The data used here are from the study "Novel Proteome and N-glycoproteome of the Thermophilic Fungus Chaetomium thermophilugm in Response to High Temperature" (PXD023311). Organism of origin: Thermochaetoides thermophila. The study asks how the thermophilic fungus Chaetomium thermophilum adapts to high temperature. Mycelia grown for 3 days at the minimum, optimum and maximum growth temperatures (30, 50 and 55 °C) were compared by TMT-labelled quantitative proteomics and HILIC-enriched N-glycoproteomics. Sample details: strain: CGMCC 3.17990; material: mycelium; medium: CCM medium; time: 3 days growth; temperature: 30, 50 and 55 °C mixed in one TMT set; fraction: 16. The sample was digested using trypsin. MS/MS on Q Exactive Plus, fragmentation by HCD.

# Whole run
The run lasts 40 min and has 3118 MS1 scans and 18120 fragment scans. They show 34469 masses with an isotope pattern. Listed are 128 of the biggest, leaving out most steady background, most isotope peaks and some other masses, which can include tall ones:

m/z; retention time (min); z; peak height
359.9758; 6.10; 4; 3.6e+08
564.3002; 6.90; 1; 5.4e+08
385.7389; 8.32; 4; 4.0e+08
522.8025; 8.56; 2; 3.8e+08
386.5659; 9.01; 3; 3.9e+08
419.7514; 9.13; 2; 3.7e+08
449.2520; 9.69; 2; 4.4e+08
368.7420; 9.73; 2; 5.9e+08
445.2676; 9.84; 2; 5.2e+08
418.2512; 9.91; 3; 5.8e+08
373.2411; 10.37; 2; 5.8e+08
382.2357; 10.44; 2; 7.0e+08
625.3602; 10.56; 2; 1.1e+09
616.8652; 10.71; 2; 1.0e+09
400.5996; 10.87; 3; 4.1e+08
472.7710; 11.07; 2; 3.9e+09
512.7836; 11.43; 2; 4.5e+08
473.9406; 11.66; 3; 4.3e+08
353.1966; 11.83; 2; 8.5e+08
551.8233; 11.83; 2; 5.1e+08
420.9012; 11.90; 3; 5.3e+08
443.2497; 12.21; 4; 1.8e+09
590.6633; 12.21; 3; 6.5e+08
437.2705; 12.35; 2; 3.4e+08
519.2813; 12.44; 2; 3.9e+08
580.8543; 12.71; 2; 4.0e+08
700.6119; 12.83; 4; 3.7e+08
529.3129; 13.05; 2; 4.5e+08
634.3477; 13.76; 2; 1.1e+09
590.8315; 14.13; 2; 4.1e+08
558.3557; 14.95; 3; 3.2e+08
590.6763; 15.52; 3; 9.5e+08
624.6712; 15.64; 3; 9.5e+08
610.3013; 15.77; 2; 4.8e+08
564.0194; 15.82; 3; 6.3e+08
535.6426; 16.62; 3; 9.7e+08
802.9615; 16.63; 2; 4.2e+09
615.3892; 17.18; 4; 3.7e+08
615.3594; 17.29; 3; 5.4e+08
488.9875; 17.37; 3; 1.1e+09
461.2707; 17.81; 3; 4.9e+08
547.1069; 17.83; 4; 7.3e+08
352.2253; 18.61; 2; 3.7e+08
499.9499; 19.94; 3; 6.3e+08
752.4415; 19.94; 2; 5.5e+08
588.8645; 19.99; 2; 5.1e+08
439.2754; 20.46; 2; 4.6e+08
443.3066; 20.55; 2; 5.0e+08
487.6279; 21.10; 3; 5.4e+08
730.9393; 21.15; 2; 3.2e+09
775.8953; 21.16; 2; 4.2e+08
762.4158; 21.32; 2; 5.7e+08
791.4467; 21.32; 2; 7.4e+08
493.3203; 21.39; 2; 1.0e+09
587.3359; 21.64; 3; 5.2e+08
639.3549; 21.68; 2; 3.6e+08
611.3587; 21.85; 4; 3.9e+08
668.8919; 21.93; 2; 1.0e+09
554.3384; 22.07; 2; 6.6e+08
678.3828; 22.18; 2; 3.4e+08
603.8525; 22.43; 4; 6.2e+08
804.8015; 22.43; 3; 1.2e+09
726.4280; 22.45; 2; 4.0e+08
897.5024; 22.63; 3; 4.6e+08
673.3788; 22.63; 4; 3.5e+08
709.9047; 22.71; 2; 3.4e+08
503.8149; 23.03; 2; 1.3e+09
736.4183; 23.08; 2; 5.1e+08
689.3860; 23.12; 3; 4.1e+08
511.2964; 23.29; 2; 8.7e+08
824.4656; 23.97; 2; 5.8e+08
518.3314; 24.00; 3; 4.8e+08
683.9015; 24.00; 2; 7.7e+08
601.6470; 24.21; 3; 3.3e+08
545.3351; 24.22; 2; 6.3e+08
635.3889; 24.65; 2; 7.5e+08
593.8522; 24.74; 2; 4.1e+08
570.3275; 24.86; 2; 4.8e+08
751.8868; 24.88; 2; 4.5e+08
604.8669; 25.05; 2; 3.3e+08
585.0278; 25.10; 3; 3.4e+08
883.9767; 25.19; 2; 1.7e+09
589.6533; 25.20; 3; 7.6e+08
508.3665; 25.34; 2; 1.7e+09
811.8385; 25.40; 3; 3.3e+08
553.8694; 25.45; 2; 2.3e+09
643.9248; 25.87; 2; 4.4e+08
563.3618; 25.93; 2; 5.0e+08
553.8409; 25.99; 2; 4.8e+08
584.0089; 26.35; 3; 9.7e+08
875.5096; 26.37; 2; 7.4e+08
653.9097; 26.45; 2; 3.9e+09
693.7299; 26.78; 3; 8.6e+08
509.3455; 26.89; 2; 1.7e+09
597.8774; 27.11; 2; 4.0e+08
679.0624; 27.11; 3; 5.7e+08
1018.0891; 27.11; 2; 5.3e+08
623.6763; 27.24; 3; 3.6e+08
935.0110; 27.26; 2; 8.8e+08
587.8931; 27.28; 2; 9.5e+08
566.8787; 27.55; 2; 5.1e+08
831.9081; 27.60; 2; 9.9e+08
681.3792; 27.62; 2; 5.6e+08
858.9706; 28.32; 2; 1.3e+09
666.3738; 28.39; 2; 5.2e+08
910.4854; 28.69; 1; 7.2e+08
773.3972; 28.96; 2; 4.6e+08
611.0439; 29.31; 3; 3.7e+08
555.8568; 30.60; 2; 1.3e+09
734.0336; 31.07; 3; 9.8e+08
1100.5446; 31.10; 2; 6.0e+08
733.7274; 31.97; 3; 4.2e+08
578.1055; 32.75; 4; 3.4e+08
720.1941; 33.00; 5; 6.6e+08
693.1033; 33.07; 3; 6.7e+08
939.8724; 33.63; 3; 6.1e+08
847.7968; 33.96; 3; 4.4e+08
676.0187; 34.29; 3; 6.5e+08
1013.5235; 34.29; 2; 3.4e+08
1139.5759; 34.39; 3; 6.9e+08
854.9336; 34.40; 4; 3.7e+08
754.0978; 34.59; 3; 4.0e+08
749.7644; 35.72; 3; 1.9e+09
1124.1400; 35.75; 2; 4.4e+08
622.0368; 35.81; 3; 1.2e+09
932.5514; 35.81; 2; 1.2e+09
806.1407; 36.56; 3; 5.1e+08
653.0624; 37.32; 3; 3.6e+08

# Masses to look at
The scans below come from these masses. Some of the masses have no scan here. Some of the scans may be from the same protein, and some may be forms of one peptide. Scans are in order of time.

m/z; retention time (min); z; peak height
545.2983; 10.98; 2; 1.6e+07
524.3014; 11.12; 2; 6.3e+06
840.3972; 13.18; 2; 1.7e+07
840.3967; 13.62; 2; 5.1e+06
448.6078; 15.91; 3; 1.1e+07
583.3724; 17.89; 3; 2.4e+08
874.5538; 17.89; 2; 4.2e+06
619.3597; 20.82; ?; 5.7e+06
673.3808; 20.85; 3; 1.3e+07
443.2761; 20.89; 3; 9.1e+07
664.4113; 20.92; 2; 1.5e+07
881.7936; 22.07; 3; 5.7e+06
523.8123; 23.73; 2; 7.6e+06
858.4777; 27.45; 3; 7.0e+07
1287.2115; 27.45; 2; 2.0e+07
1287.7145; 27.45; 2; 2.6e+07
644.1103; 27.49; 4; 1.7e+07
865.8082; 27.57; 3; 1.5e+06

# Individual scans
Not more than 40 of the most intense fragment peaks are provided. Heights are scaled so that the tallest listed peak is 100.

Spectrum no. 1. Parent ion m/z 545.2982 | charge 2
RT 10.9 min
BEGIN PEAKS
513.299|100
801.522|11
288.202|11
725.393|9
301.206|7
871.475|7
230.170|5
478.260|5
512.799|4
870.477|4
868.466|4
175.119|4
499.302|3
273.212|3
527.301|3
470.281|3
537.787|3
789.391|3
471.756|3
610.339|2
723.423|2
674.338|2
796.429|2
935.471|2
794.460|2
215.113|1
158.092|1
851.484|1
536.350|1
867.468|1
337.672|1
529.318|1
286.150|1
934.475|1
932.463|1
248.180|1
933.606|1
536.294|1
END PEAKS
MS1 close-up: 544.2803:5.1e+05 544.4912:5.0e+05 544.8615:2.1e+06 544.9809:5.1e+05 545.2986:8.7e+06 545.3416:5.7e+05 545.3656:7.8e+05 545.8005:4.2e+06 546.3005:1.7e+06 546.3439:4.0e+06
Putative peptide: [TMT6plex]-APEM[Oxidation]LAGR (0.90)
From: Putative bifunctional purine biosynthesis protein (CTHT_0057880, G0SCN7, Chaetomium thermophilum)
Ion assignments:
| m/z | ion |
|---|---|
| 158.09 | y1-NH3 |
| 175.12 | y1 |
| 215.11 | y2-NH3 |
| 230.17 | intact tag |
| 273.21 | a1 |
| 286.15 | y3-NH3 |
| 301.21 | b1 |
| 337.67 | y6-H2O^2+ |
| 499.30 | a3 |
| 513.30 | precursor-CH4SO^2+ |
| 527.30 | b3 |
| 536.29 | precursor-H2O^2+ |
| 610.34 | b4-CH4SO |
| 674.34 | b4 |
| 723.42 | b5-CH4SO |
| 725.39 | y7-CH4SO |
| 789.39 | y7 |
| 794.46 | b6-CH4SO |
| 851.48 | b7-CH4SO |

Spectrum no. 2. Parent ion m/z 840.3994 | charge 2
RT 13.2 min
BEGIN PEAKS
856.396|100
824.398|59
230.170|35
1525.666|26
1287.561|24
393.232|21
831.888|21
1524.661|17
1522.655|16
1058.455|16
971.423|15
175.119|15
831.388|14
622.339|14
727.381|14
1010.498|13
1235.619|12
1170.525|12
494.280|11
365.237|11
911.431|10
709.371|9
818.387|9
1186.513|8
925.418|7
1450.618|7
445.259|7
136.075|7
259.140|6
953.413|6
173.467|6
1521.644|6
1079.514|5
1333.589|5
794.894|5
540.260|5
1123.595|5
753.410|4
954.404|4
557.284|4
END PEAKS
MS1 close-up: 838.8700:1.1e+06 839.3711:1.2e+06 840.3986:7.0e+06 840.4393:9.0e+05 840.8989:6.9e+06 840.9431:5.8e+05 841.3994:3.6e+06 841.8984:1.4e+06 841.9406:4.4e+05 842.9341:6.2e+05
Putative peptide: [TMT6plex]-YTQSN[Deamidated]SVC[Carbamidomethyl]YATR (0.99)
From: Putative bifunctional purine biosynthesis protein (CTHT_0057880, G0SCN7, Chaetomium thermophilum)
Ion assignments:
| m/z | ion |
|---|---|
| 136.08 | immonium Y |
| 175.12 | y1 |
| 230.17 | intact tag |
| 259.14 | y2-NH3 |
| 365.24 | a1 |
| 393.23 | b1 |
| 494.28 | b2 |
| 622.34 | b3 |
| 709.37 | b4 |
| 824.40 | b5 |
| 831.39 | precursor-H2O^2+ |
| 831.89 | precursor-NH3^2+ |
| 856.40 | y7 |
| 911.43 | b6 |
| 953.41 | y8-H2O |
| 954.40 | y8-NH3 |
| 971.42 | y8 |
| 1010.50 | b7 |
| 1058.46 | y9 |
| 1170.53 | b8 |
| 1186.51 | y10 |
| 1287.56 | y11 |
| 1333.59 | b9 |

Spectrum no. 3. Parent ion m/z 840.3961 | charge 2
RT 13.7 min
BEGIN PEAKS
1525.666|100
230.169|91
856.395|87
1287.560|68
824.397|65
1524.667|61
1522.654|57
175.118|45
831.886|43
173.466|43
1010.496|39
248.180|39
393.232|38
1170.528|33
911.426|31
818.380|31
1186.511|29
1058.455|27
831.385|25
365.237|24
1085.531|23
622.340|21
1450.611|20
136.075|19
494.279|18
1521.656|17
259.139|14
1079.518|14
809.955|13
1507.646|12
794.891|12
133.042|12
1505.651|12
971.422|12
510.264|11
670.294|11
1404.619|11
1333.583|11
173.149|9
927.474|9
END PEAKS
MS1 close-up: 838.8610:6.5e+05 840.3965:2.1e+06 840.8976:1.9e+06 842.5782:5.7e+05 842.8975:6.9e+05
The same precursor as scan 2. The peaks in common include that scan's b8, b9, y1, y7, y8, y9, y10 and y11.
Putative peptide: [TMT6plex]-YTQSN[Deamidated]SVC[Carbamidomethyl]YATR (0.99)
From: Putative bifunctional purine biosynthesis protein (CTHT_0057880, G0SCN7, Chaetomium thermophilum)
Ion assignments:
| m/z | ion |
|---|---|
| 133.04 | immonium C(cam) |
| 136.08 | immonium Y |
| 175.12 | y1 |
| 230.17 | intact tag |
| 259.14 | y2-NH3 |
| 365.24 | a1 |
| 393.23 | b1 |
| 494.28 | b2 |
| 510.26 | y4 |
| 622.34 | b3 |
| 670.29 | y5 |
| 824.40 | b5 |
| 831.39 | precursor-H2O^2+ |
| 831.89 | precursor-NH3^2+ |
| 856.40 | y7 |
| 911.43 | b6 |
| 971.42 | y8 |
| 1010.50 | b7 |
| 1058.46 | y9 |
| 1170.53 | b8 |
| 1186.51 | y10 |
| 1287.56 | y11 |
| 1333.58 | b9 |
| 1404.62 | b10 |

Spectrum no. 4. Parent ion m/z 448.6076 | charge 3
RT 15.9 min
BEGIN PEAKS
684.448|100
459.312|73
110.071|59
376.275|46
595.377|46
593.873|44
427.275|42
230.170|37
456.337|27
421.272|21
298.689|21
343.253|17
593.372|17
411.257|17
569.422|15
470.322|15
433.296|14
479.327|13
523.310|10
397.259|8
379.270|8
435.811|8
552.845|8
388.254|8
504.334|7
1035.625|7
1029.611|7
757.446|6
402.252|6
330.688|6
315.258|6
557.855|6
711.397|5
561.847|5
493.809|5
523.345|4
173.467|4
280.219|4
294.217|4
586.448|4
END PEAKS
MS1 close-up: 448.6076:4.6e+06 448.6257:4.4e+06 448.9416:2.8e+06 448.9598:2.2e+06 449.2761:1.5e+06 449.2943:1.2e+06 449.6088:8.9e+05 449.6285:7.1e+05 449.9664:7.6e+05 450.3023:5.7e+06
Putative peptide: [TMT6plex]-IILDHM[Oxidation]K[TMT6plex] (0.99)
From: Cytochrome c oxidase-like protein (CTHT_0014210, G0S1N2, Chaetomium thermophilum)
Ion assignments:
| m/z | ion |
|---|---|
| 110.07 | immonium H |
| 230.17 | intact tag |
| 298.69 | y3-CH4SO^2+ |
| 315.26 | a1 |
| 330.69 | y3^2+ |
| 343.25 | b1 |
| 376.28 | y1 |
| 402.25 | b5-H2O^2+ |
| 411.26 | b5^2+ |
| 427.28 | precursor-CH4SO^3+ |
| 456.34 | b2 |
| 459.31 | y2-CH4SO |
| 523.31 | y2 |
| 569.42 | b3 |
| 684.45 | b4 |
| 711.40 | y4-CH4SO |

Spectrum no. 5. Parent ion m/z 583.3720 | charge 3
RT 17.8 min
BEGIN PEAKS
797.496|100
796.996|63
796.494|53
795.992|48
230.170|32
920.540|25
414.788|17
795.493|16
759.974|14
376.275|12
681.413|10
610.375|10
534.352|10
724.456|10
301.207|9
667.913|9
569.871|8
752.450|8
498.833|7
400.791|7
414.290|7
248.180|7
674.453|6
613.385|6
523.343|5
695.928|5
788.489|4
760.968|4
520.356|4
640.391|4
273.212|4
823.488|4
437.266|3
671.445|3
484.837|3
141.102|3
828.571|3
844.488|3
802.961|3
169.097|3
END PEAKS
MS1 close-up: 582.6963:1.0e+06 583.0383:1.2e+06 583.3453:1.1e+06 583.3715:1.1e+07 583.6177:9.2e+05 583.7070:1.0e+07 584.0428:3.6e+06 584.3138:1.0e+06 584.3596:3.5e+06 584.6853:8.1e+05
Putative peptide: [TMT6plex]-ALGK[TMT6plex]PAAASFK[TMT6plex] (0.99)
From: Putative bifunctional purine biosynthesis protein (CTHT_0057880, G0SCN7, Chaetomium thermophilum)
Ion assignments:
| m/z | ion |
|---|---|
| 230.17 | intact tag |
| 273.21 | a1 |
| 301.21 | b1 |
| 376.28 | y1 |
| 414.29 | b2 |
| 414.79 | b4^2+ |
| 498.83 | b6^2+ |
| 523.34 | y2 |
| 534.35 | b7^2+ |
| 569.87 | b8^2+ |
| 610.38 | y3 |
| 613.39 | b9^2+ |
| 667.91 | y9^2+ |
| 681.41 | y4 |
| 724.46 | y10^2+ |
| 752.45 | y5 |
| 823.49 | y6 |
| 828.57 | b4 |
| 920.54 | y7 |

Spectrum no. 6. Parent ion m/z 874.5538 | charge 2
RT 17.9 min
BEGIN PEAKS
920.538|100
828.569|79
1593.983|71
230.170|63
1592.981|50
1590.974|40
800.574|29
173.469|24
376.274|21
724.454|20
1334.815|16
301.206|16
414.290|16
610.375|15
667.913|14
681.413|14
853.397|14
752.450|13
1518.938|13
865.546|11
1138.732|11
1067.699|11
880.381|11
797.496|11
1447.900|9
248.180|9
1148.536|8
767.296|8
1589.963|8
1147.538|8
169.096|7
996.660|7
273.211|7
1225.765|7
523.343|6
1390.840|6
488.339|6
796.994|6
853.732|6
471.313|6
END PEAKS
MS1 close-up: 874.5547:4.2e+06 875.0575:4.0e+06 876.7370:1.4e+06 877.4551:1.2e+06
Same neutral mass as scan 5, in a different charge state and at about the same time. Shared peaks include scan 5's y1, y2, y3, y4, y5, y7, y9^2+ and y10^2+.
Putative peptide: [TMT6plex]-ALGK[TMT6plex]PAAASFK[TMT6plex] (0.99)
From: Putative bifunctional purine biosynthesis protein (CTHT_0057880, G0SCN7, Chaetomium thermophilum)
Ion assignments:
| m/z | ion |
|---|---|
| 169.10 | int. PA |
| 230.17 | intact tag |
| 273.21 | a1 |
| 301.21 | b1 |
| 376.27 | y1 |
| 414.29 | b2 |
| 471.31 | b3 |
| 523.34 | y2 |
| 610.38 | y3 |
| 667.91 | y9^2+ |
| 681.41 | y4 |
| 724.45 | y10^2+ |
| 752.45 | y5 |
| 800.57 | a4 |
| 828.57 | b4 |
| 865.55 | precursor-H2O^2+ |
| 920.54 | y7 |
| 996.66 | b6 |
| 1067.70 | b7 |
| 1138.73 | b8 |
| 1225.77 | b9 |
| 1334.82 | y9 |
| 1447.90 | y10 |

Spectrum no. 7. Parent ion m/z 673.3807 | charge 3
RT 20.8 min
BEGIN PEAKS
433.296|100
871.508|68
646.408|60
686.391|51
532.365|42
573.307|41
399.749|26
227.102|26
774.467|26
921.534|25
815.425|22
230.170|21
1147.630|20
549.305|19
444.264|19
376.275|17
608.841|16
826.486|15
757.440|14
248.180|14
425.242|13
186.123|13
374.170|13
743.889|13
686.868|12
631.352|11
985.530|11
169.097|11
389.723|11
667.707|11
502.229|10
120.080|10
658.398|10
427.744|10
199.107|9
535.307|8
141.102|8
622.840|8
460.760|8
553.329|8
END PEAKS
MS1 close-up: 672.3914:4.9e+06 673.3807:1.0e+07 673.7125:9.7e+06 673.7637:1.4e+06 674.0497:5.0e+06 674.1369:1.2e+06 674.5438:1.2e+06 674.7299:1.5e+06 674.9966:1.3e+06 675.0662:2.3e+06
Putative peptide: [TMT6plex]-HVSPAGAAIGLPLTAEER (0.90)
From: Putative bifunctional purine biosynthesis protein (CTHT_0057880, G0SCN7, Chaetomium thermophilum)
Ion assignments:
| m/z | ion |
|---|---|
| 230.17 | intact tag |
| 389.72 | b6^2+ |
| 425.24 | b7^2+ |
| 460.76 | b8^2+ |
| 553.33 | b3 |
| 667.71 | precursor-NH3^3+ |
| 815.43 | y7 |
| 985.53 | y9 |

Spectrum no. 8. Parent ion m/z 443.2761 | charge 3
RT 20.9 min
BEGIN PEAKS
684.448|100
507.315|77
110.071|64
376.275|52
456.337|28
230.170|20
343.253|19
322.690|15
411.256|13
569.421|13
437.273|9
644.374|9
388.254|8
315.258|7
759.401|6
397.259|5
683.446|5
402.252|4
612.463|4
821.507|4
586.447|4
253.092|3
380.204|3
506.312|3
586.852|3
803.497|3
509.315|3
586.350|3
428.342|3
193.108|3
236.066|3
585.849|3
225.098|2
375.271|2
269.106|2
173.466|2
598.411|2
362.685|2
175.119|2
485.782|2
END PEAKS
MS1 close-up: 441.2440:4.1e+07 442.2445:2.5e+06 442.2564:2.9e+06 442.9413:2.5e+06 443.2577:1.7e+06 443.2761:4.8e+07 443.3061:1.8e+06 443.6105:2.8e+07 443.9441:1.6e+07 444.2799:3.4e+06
Compared with scan 4, this peptide measures about 15.99 Da lighter. Shared peaks include scan 4's b1, b2, b3, b4, b5^2+ and y1. Moved by the same mass, divided by the ion's charge: scan 4's y2 to 507.32, y3^2+ to 322.69.
Putative peptide: [TMT6plex]-IILDHMK[TMT6plex] (0.99)
From: Cytochrome c oxidase-like protein (CTHT_0014210, G0S1N2, Chaetomium thermophilum)
Ion assignments:
| m/z | ion |
|---|---|
| 110.07 | immonium H |
| 225.10 | int. DH-CO |
| 230.17 | intact tag |
| 253.09 | int. DH |
| 269.11 | int. HM |
| 315.26 | a1 |
| 322.69 | y3^2+ |
| 343.25 | b1 |
| 376.28 | y1 |
| 380.20 | y4^2+ |
| 402.25 | b5-H2O^2+ |
| 411.26 | b5^2+ |
| 428.34 | a2 |
| 437.27 | precursor-H2O^3+ |
| 456.34 | b2 |
| 507.32 | y2 |
| 569.42 | b3 |
| 644.37 | y3 |
| 684.45 | b4 |
| 759.40 | y4 |
| 803.50 | b5-H2O |
| 821.51 | b5 |

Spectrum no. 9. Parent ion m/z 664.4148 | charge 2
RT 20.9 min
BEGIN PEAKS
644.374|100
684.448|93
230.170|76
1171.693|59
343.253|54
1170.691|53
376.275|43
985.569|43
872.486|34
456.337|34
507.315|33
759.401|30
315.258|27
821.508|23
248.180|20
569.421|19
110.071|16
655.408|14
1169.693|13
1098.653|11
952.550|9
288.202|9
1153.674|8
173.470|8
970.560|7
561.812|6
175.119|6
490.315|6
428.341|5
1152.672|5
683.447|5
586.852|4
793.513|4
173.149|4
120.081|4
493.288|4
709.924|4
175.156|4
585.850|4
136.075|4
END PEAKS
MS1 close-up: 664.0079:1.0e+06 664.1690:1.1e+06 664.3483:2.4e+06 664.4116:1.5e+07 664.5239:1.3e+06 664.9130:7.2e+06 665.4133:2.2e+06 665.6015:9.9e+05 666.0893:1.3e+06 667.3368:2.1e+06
The same neutral mass as scan 8, in a different charge state and at about the same time. Recurring here: that scan's b2, b3, b4, b5, y1, y2, y3 and y4.
Putative peptide: [TMT6plex]-IILDHMK[TMT6plex] (0.90)
From: Cytochrome c oxidase-like protein (CTHT_0014210, G0S1N2, Chaetomium thermophilum)
Ion assignments:
| m/z | ion |
|---|---|
| 110.07 | immonium H |
| 230.17 | intact tag |
| 315.26 | a1 |
| 343.25 | b1 |
| 376.28 | y1 |
| 428.34 | a2 |
| 456.34 | b2 |
| 493.29 | y6^2+ |
| 507.32 | y2 |
| 569.42 | b3 |
| 644.37 | y3 |
| 655.41 | precursor-H2O^2+ |
| 684.45 | b4 |
| 759.40 | y4 |
| 793.51 | a5 |
| 821.51 | b5 |
| 872.49 | y5 |
| 952.55 | b6 |
| 985.57 | y6 |

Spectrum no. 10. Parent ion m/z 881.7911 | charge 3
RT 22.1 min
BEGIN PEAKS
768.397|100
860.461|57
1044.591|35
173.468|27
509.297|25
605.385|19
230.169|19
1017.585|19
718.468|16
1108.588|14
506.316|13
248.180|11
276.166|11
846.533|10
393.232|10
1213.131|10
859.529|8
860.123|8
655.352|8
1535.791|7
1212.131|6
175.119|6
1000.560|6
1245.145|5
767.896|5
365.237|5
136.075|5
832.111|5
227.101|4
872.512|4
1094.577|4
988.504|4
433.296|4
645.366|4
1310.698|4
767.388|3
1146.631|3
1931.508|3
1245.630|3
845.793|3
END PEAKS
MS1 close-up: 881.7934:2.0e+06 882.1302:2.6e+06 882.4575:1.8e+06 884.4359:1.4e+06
Putative peptide: [TMT6plex]-YLVLQM[Oxidation]DPEYEPGK[TMT6plex]TETR (0.99)
From: Putative bifunctional purine biosynthesis protein (CTHT_0057880, G0SCN7, Chaetomium thermophilum)
Ion assignments:
| m/z | ion |
|---|---|
| 136.08 | immonium Y |
| 175.12 | y1 |
| 227.10 | int. PE |
| 230.17 | intact tag |
| 276.17 | y2 |
| 365.24 | a1 |
| 393.23 | b1 |
| 506.32 | b2 |
| 509.30 | y7^2+ |
| 605.39 | b3 |
| 655.35 | y9^2+ |
| 718.47 | b4 |
| 768.40 | y11^2+ |
| 846.53 | b5 |
| 860.46 | precursor-CH4SO^3+ |
| 1000.56 | y7-NH3 |
| 1017.59 | y7 |
| 1044.59 | b7-CH4SO |
| 1108.59 | b7 |
| 1146.63 | y8 |
| 1535.79 | y11 |

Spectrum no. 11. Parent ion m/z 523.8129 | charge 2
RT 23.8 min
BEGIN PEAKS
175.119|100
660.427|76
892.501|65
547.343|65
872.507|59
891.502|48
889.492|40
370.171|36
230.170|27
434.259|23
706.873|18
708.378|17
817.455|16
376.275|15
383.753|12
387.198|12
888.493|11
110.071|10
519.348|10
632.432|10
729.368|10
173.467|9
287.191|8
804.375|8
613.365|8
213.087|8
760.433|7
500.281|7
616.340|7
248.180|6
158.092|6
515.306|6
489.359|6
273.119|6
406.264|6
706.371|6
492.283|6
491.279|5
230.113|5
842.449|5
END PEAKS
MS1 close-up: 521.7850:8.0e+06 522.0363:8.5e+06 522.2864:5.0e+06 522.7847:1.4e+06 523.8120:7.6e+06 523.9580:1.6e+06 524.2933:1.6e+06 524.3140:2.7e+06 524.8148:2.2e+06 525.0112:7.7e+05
Putative peptide: [TMT6plex]-GFLLPDR (0.99)
From: Altered inheritance of mitochondria protein 32 (CTHT_0067630, G0SGU7, Chaetomium thermophilum)
Ion assignments:
| m/z | ion |
|---|---|
| 158.09 | y1-NH3 |
| 175.12 | y1 |
| 213.09 | int. PD |
| 230.17 | intact tag |
| 273.12 | y2-NH3 |
| 287.19 | b1 |
| 370.17 | y3-NH3 |
| 387.20 | y3 |
| 406.26 | a2 |
| 434.26 | b2 |
| 500.28 | y4 |
| 519.35 | a3 |
| 547.34 | b3 |
| 613.37 | y5 |
| 632.43 | a4 |
| 660.43 | b4 |
| 760.43 | y6 |
| 872.51 | b6 |

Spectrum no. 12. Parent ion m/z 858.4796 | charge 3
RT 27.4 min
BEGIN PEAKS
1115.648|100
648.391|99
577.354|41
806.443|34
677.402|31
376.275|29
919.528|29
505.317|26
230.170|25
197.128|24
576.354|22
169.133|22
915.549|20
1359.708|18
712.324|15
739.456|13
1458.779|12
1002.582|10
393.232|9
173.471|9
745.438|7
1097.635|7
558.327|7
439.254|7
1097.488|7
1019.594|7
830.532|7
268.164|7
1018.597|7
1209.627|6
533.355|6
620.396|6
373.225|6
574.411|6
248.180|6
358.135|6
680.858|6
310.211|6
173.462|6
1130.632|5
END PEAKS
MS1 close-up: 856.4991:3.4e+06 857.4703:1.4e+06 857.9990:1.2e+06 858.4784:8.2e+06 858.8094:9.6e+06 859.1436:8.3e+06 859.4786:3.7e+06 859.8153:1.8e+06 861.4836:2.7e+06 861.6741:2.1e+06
Putative peptide: [TMT6plex]-YIAAPLGSQNDVPVIETAEK[TMT6plex] (0.99)
From: Putative bifunctional purine biosynthesis protein (CTHT_0057880, G0SCN7, Chaetomium thermophilum)
Ion assignments:
| m/z | ion |
|---|---|
| 169.13 | int. VP-CO |
| 197.13 | int. VP |
| 230.17 | intact tag |
| 268.16 | int. PLG |
| 310.21 | int. PVI |
| 358.14 | int. QND |
| 376.28 | y1 |
| 393.23 | b1 |
| 439.25 | int. PVIE |
| 505.32 | y2 |
| 558.33 | y8^2+ |
| 576.35 | y3 |
| 577.35 | b3 |
| 620.40 | a4 |
| 648.39 | b4 |
| 677.40 | y4 |
| 745.44 | b5 |
| 806.44 | y5 |
| 915.55 | b7 |
| 919.53 | y6 |
| 1002.58 | b8 |
| 1018.60 | y7 |
| 1019.59 | y7 M+1 |
| 1097.64 | y8-H2O |
| 1115.65 | y8 |
| 1130.63 | b9 |
| 1359.71 | b11 |
| 1458.78 | b12 |

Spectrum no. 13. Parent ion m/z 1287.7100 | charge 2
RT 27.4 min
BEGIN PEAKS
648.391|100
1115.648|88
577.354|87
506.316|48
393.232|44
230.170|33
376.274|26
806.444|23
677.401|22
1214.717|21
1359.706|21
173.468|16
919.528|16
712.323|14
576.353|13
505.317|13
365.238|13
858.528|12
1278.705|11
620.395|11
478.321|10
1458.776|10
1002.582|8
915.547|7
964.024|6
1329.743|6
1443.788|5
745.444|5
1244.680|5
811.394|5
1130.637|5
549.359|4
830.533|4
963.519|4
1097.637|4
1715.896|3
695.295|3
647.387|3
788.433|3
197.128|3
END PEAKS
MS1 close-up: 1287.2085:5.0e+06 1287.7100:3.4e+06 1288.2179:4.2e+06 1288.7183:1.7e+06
Putative peptide: [TMT6plex]-YIAAPLGSQNDVPVIETAEK[TMT6plex] picked at isotope +1 (0.99)
From: Putative bifunctional purine biosynthesis protein (CTHT_0057880, G0SCN7, Chaetomium thermophilum)
Ion assignments:
| m/z | ion |
|---|---|
| 197.13 | int. VP |
| 230.17 | intact tag |
| 365.24 | a1 |
| 376.27 | y1 |
| 393.23 | b1 |
| 478.32 | a2 |
| 505.32 | y2 |
| 506.32 | b2 |
| 549.36 | a3 |
| 576.35 | y3 |
| 577.35 | b3 |
| 620.40 | a4 |
| 648.39 | b4 |
| 677.40 | y4 |
| 745.44 | b5 |
| 788.43 | y5-H2O |
| 806.44 | y5 |
| 830.53 | a6 |
| 858.53 | b6 |
| 915.55 | b7 |
| 919.53 | y6 |
| 963.52 | y16^2+ |
| 964.02 | y16^2+ M+1 |
| 1002.58 | b8 |
| 1097.64 | y8-H2O |
| 1115.65 | y8 |
| 1130.64 | b9 |
| 1214.72 | y9 |
| 1244.68 | b10 |
| 1278.71 | precursor-NH3^2+ |
| 1329.74 | y10 |
| 1359.71 | b11 |
| 1443.79 | y11 |
| 1458.78 | b12 |
| 1715.90 | y14 |

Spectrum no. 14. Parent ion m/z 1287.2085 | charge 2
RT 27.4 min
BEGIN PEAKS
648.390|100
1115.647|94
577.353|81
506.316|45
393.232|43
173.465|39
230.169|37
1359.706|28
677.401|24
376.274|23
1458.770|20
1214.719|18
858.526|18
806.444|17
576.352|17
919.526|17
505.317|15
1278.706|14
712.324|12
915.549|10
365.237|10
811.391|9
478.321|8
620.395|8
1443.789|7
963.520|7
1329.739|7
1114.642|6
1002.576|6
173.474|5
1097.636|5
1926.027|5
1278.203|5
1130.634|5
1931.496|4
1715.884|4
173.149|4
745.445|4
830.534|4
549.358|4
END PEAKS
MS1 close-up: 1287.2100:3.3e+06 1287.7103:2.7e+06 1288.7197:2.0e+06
Same neutral mass as scan 12, at another charge and at about the same time. The peaks in common include that scan's b12, y1, y2, y3, y4, y5, y6 and y8.
Putative peptide: [TMT6plex]-YIAAPLGSQNDVPVIETAEK[TMT6plex] (0.99)
From: Putative bifunctional purine biosynthesis protein (CTHT_0057880, G0SCN7, Chaetomium thermophilum)
Ion assignments:
| m/z | ion |
|---|---|
| 230.17 | intact tag |
| 365.24 | a1 |
| 376.27 | y1 |
| 393.23 | b1 |
| 478.32 | a2 |
| 505.32 | y2 |
| 506.32 | b2 |
| 549.36 | a3 |
| 576.35 | y3 |
| 577.35 | b3 |
| 620.40 | a4 |
| 648.39 | b4 |
| 677.40 | y4 |
| 745.45 | b5 |
| 806.44 | y5 |
| 830.53 | a6 |
| 858.53 | b6 |
| 915.55 | b7 |
| 919.53 | y6 |
| 963.52 | y16^2+ |
| 1002.58 | b8 |
| 1097.64 | y8-H2O |
| 1115.65 | y8 |
| 1130.63 | b9 |
| 1214.72 | y9 |
| 1278.20 | precursor-H2O^2+ |
| 1278.71 | precursor-NH3^2+ |
| 1329.74 | y10 |
| 1359.71 | b11 |
| 1443.79 | y11 |
| 1458.77 | b12 |
| 1715.88 | y14 |
| 1926.03 | y16 |

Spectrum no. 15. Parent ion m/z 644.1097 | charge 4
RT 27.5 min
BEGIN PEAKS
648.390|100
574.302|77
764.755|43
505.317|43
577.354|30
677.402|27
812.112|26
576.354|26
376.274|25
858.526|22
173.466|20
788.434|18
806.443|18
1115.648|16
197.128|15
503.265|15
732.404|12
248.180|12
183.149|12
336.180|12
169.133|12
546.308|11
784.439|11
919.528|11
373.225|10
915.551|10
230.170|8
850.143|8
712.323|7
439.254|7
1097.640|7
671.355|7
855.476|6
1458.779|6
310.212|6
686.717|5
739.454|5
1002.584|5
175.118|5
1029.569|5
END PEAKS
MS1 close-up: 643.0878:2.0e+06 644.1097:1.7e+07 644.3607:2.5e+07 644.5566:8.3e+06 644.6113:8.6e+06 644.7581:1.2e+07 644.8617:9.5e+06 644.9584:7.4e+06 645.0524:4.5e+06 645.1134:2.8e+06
Same neutral mass as scan 14, in a different charge state and at about the same time. Recurring here: scan 14's b12, y1, y2, y3, y4, y5, y6 and y8.
Putative peptide: [TMT6plex]-YIAAPLGSQNDVPVIETAEK[TMT6plex] (0.99)
From: Putative bifunctional purine biosynthesis protein (CTHT_0057880, G0SCN7, Chaetomium thermophilum)
Ion assignments:
| m/z | ion |
|---|---|
| 169.13 | int. VP-CO |
| 197.13 | int. VP |
| 230.17 | intact tag |
| 310.21 | int. PVI |
| 376.27 | y1 |
| 439.25 | int. PVIE |
| 505.32 | y2 |
| 576.35 | y3 |
| 577.35 | b3 |
| 648.39 | b4 |
| 677.40 | y4 |
| 788.43 | y5-H2O |
| 806.44 | y5 |
| 858.53 | b6 |
| 915.55 | b7 |
| 919.53 | y6 |
| 1002.58 | b8 |
| 1097.64 | y8-H2O |
| 1115.65 | y8 |
| 1458.78 | b12 |

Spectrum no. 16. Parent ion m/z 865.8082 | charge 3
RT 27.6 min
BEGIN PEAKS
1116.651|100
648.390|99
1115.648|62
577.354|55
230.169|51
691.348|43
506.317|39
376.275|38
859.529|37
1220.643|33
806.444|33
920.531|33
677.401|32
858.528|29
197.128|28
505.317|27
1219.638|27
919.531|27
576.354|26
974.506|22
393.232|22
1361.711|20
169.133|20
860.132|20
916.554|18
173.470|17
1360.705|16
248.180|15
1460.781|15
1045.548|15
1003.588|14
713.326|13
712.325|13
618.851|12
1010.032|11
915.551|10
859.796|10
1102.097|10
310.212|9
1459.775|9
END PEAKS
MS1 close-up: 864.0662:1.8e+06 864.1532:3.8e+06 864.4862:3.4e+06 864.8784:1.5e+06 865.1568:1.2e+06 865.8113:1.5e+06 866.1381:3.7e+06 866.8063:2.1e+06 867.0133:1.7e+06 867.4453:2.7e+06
Relative to scan 12, this peptide measures about 21.99 Da heavier. Recurring here: that scan's b7, y1, y2, y3, y4, y5, y6 and y8.
Putative peptide: [TMT6plex]-YIAAPLGSQNDVPVIETAEK[TMT6plex], carrying a sodium ion in place of a proton (+21.982 Da) at an undetermined site (0.90)
From: Putative bifunctional purine biosynthesis protein (CTHT_0057880, G0SCN7, Chaetomium thermophilum)
Ion assignments:
| m/z | ion |
|---|---|
| 169.13 | int. VP-CO |
| 197.13 | int. VP |
| 230.17 | intact tag |
| 310.21 | int. PVI |
| 376.28 | y1 |
| 393.23 | b1 |
| 505.32 | y2 |
| 506.32 | b2 |
| 576.35 | y3 |
| 577.35 | b3 |
| 648.39 | b4 |
| 677.40 | y4 |
| 806.44 | y5 |
| 858.53 | b6 |
| 859.80 | precursor-H2O^3+ |
| 860.13 | precursor-NH3^3+ |
| 915.55 | b7 |
| 919.53 | y6 |
| 974.51 | y16^2+ |
| 1010.03 | y17^2+ |
| 1045.55 | y18^2+ |
| 1102.10 | y19^2+ |
| 1115.65 | y8 |

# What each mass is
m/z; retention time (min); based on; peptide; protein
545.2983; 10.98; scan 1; [TMT6plex]-APEM[Oxidation]LAGR; Putative bifunctional purine biosynthesis protein (G0SCN7)
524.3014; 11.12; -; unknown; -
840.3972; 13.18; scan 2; [TMT6plex]-YTQSN[Deamidated]SVC[Carbamidomethyl]YATR; Putative bifunctional purine biosynthesis protein (G0SCN7)
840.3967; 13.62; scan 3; [TMT6plex]-YTQSN[Deamidated]SVC[Carbamidomethyl]YATR; Putative bifunctional purine biosynthesis protein (G0SCN7)
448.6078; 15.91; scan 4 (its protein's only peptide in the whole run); [TMT6plex]-IILDHM[Oxidation]K[TMT6plex]; Cytochrome c oxidase-like protein (G0S1N2) (rests on one peptide)
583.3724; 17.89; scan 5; [TMT6plex]-ALGK[TMT6plex]PAAASFK[TMT6plex]; Putative bifunctional purine biosynthesis protein (G0SCN7)
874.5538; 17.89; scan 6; [TMT6plex]-ALGK[TMT6plex]PAAASFK[TMT6plex]; Putative bifunctional purine biosynthesis protein (G0SCN7)
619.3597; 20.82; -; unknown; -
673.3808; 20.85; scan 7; [TMT6plex]-HVSPAGAAIGLPLTAEER; Putative bifunctional purine biosynthesis protein (G0SCN7)
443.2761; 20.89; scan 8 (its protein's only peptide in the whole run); [TMT6plex]-IILDHMK[TMT6plex]; Cytochrome c oxidase-like protein (G0S1N2) (rests on one peptide)
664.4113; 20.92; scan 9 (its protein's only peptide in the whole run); [TMT6plex]-IILDHMK[TMT6plex]; Cytochrome c oxidase-like protein (G0S1N2) (rests on one peptide)
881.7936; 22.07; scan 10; [TMT6plex]-YLVLQM[Oxidation]DPEYEPGK[TMT6plex]TETR; Putative bifunctional purine biosynthesis protein (G0SCN7)
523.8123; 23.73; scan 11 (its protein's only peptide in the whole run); [TMT6plex]-GFLLPDR; Altered inheritance of mitochondria protein 32 (G0SGU7) (rests on one peptide)
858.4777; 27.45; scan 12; [TMT6plex]-YIAAPLGSQNDVPVIETAEK[TMT6plex]; Putative bifunctional purine biosynthesis protein (G0SCN7)
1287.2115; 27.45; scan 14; [TMT6plex]-YIAAPLGSQNDVPVIETAEK[TMT6plex]; Putative bifunctional purine biosynthesis protein (G0SCN7)
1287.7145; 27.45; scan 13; [TMT6plex]-YIAAPLGSQNDVPVIETAEK[TMT6plex] picked at isotope +1; Putative bifunctional purine biosynthesis protein (G0SCN7)
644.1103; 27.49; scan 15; [TMT6plex]-YIAAPLGSQNDVPVIETAEK[TMT6plex]; Putative bifunctional purine biosynthesis protein (G0SCN7)
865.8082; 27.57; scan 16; [TMT6plex]-YIAAPLGSQNDVPVIETAEK[TMT6plex] plus a sodium ion in place of a proton (+21.982 Da), site not determined; Putative bifunctional purine biosynthesis protein (G0SCN7)

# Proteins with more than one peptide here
- Scans 1, 2, 3, 5, 6, 7, 10, 12, 13, 14, 15 and 16: 6 peptides of Putative bifunctional purine biosynthesis protein (CTHT_0057880, G0SCN7, Chaetomium thermophilum). These scans cover residues 57-64, 254-282, 361-378, 427-438 and 559-578 of its 593 residues.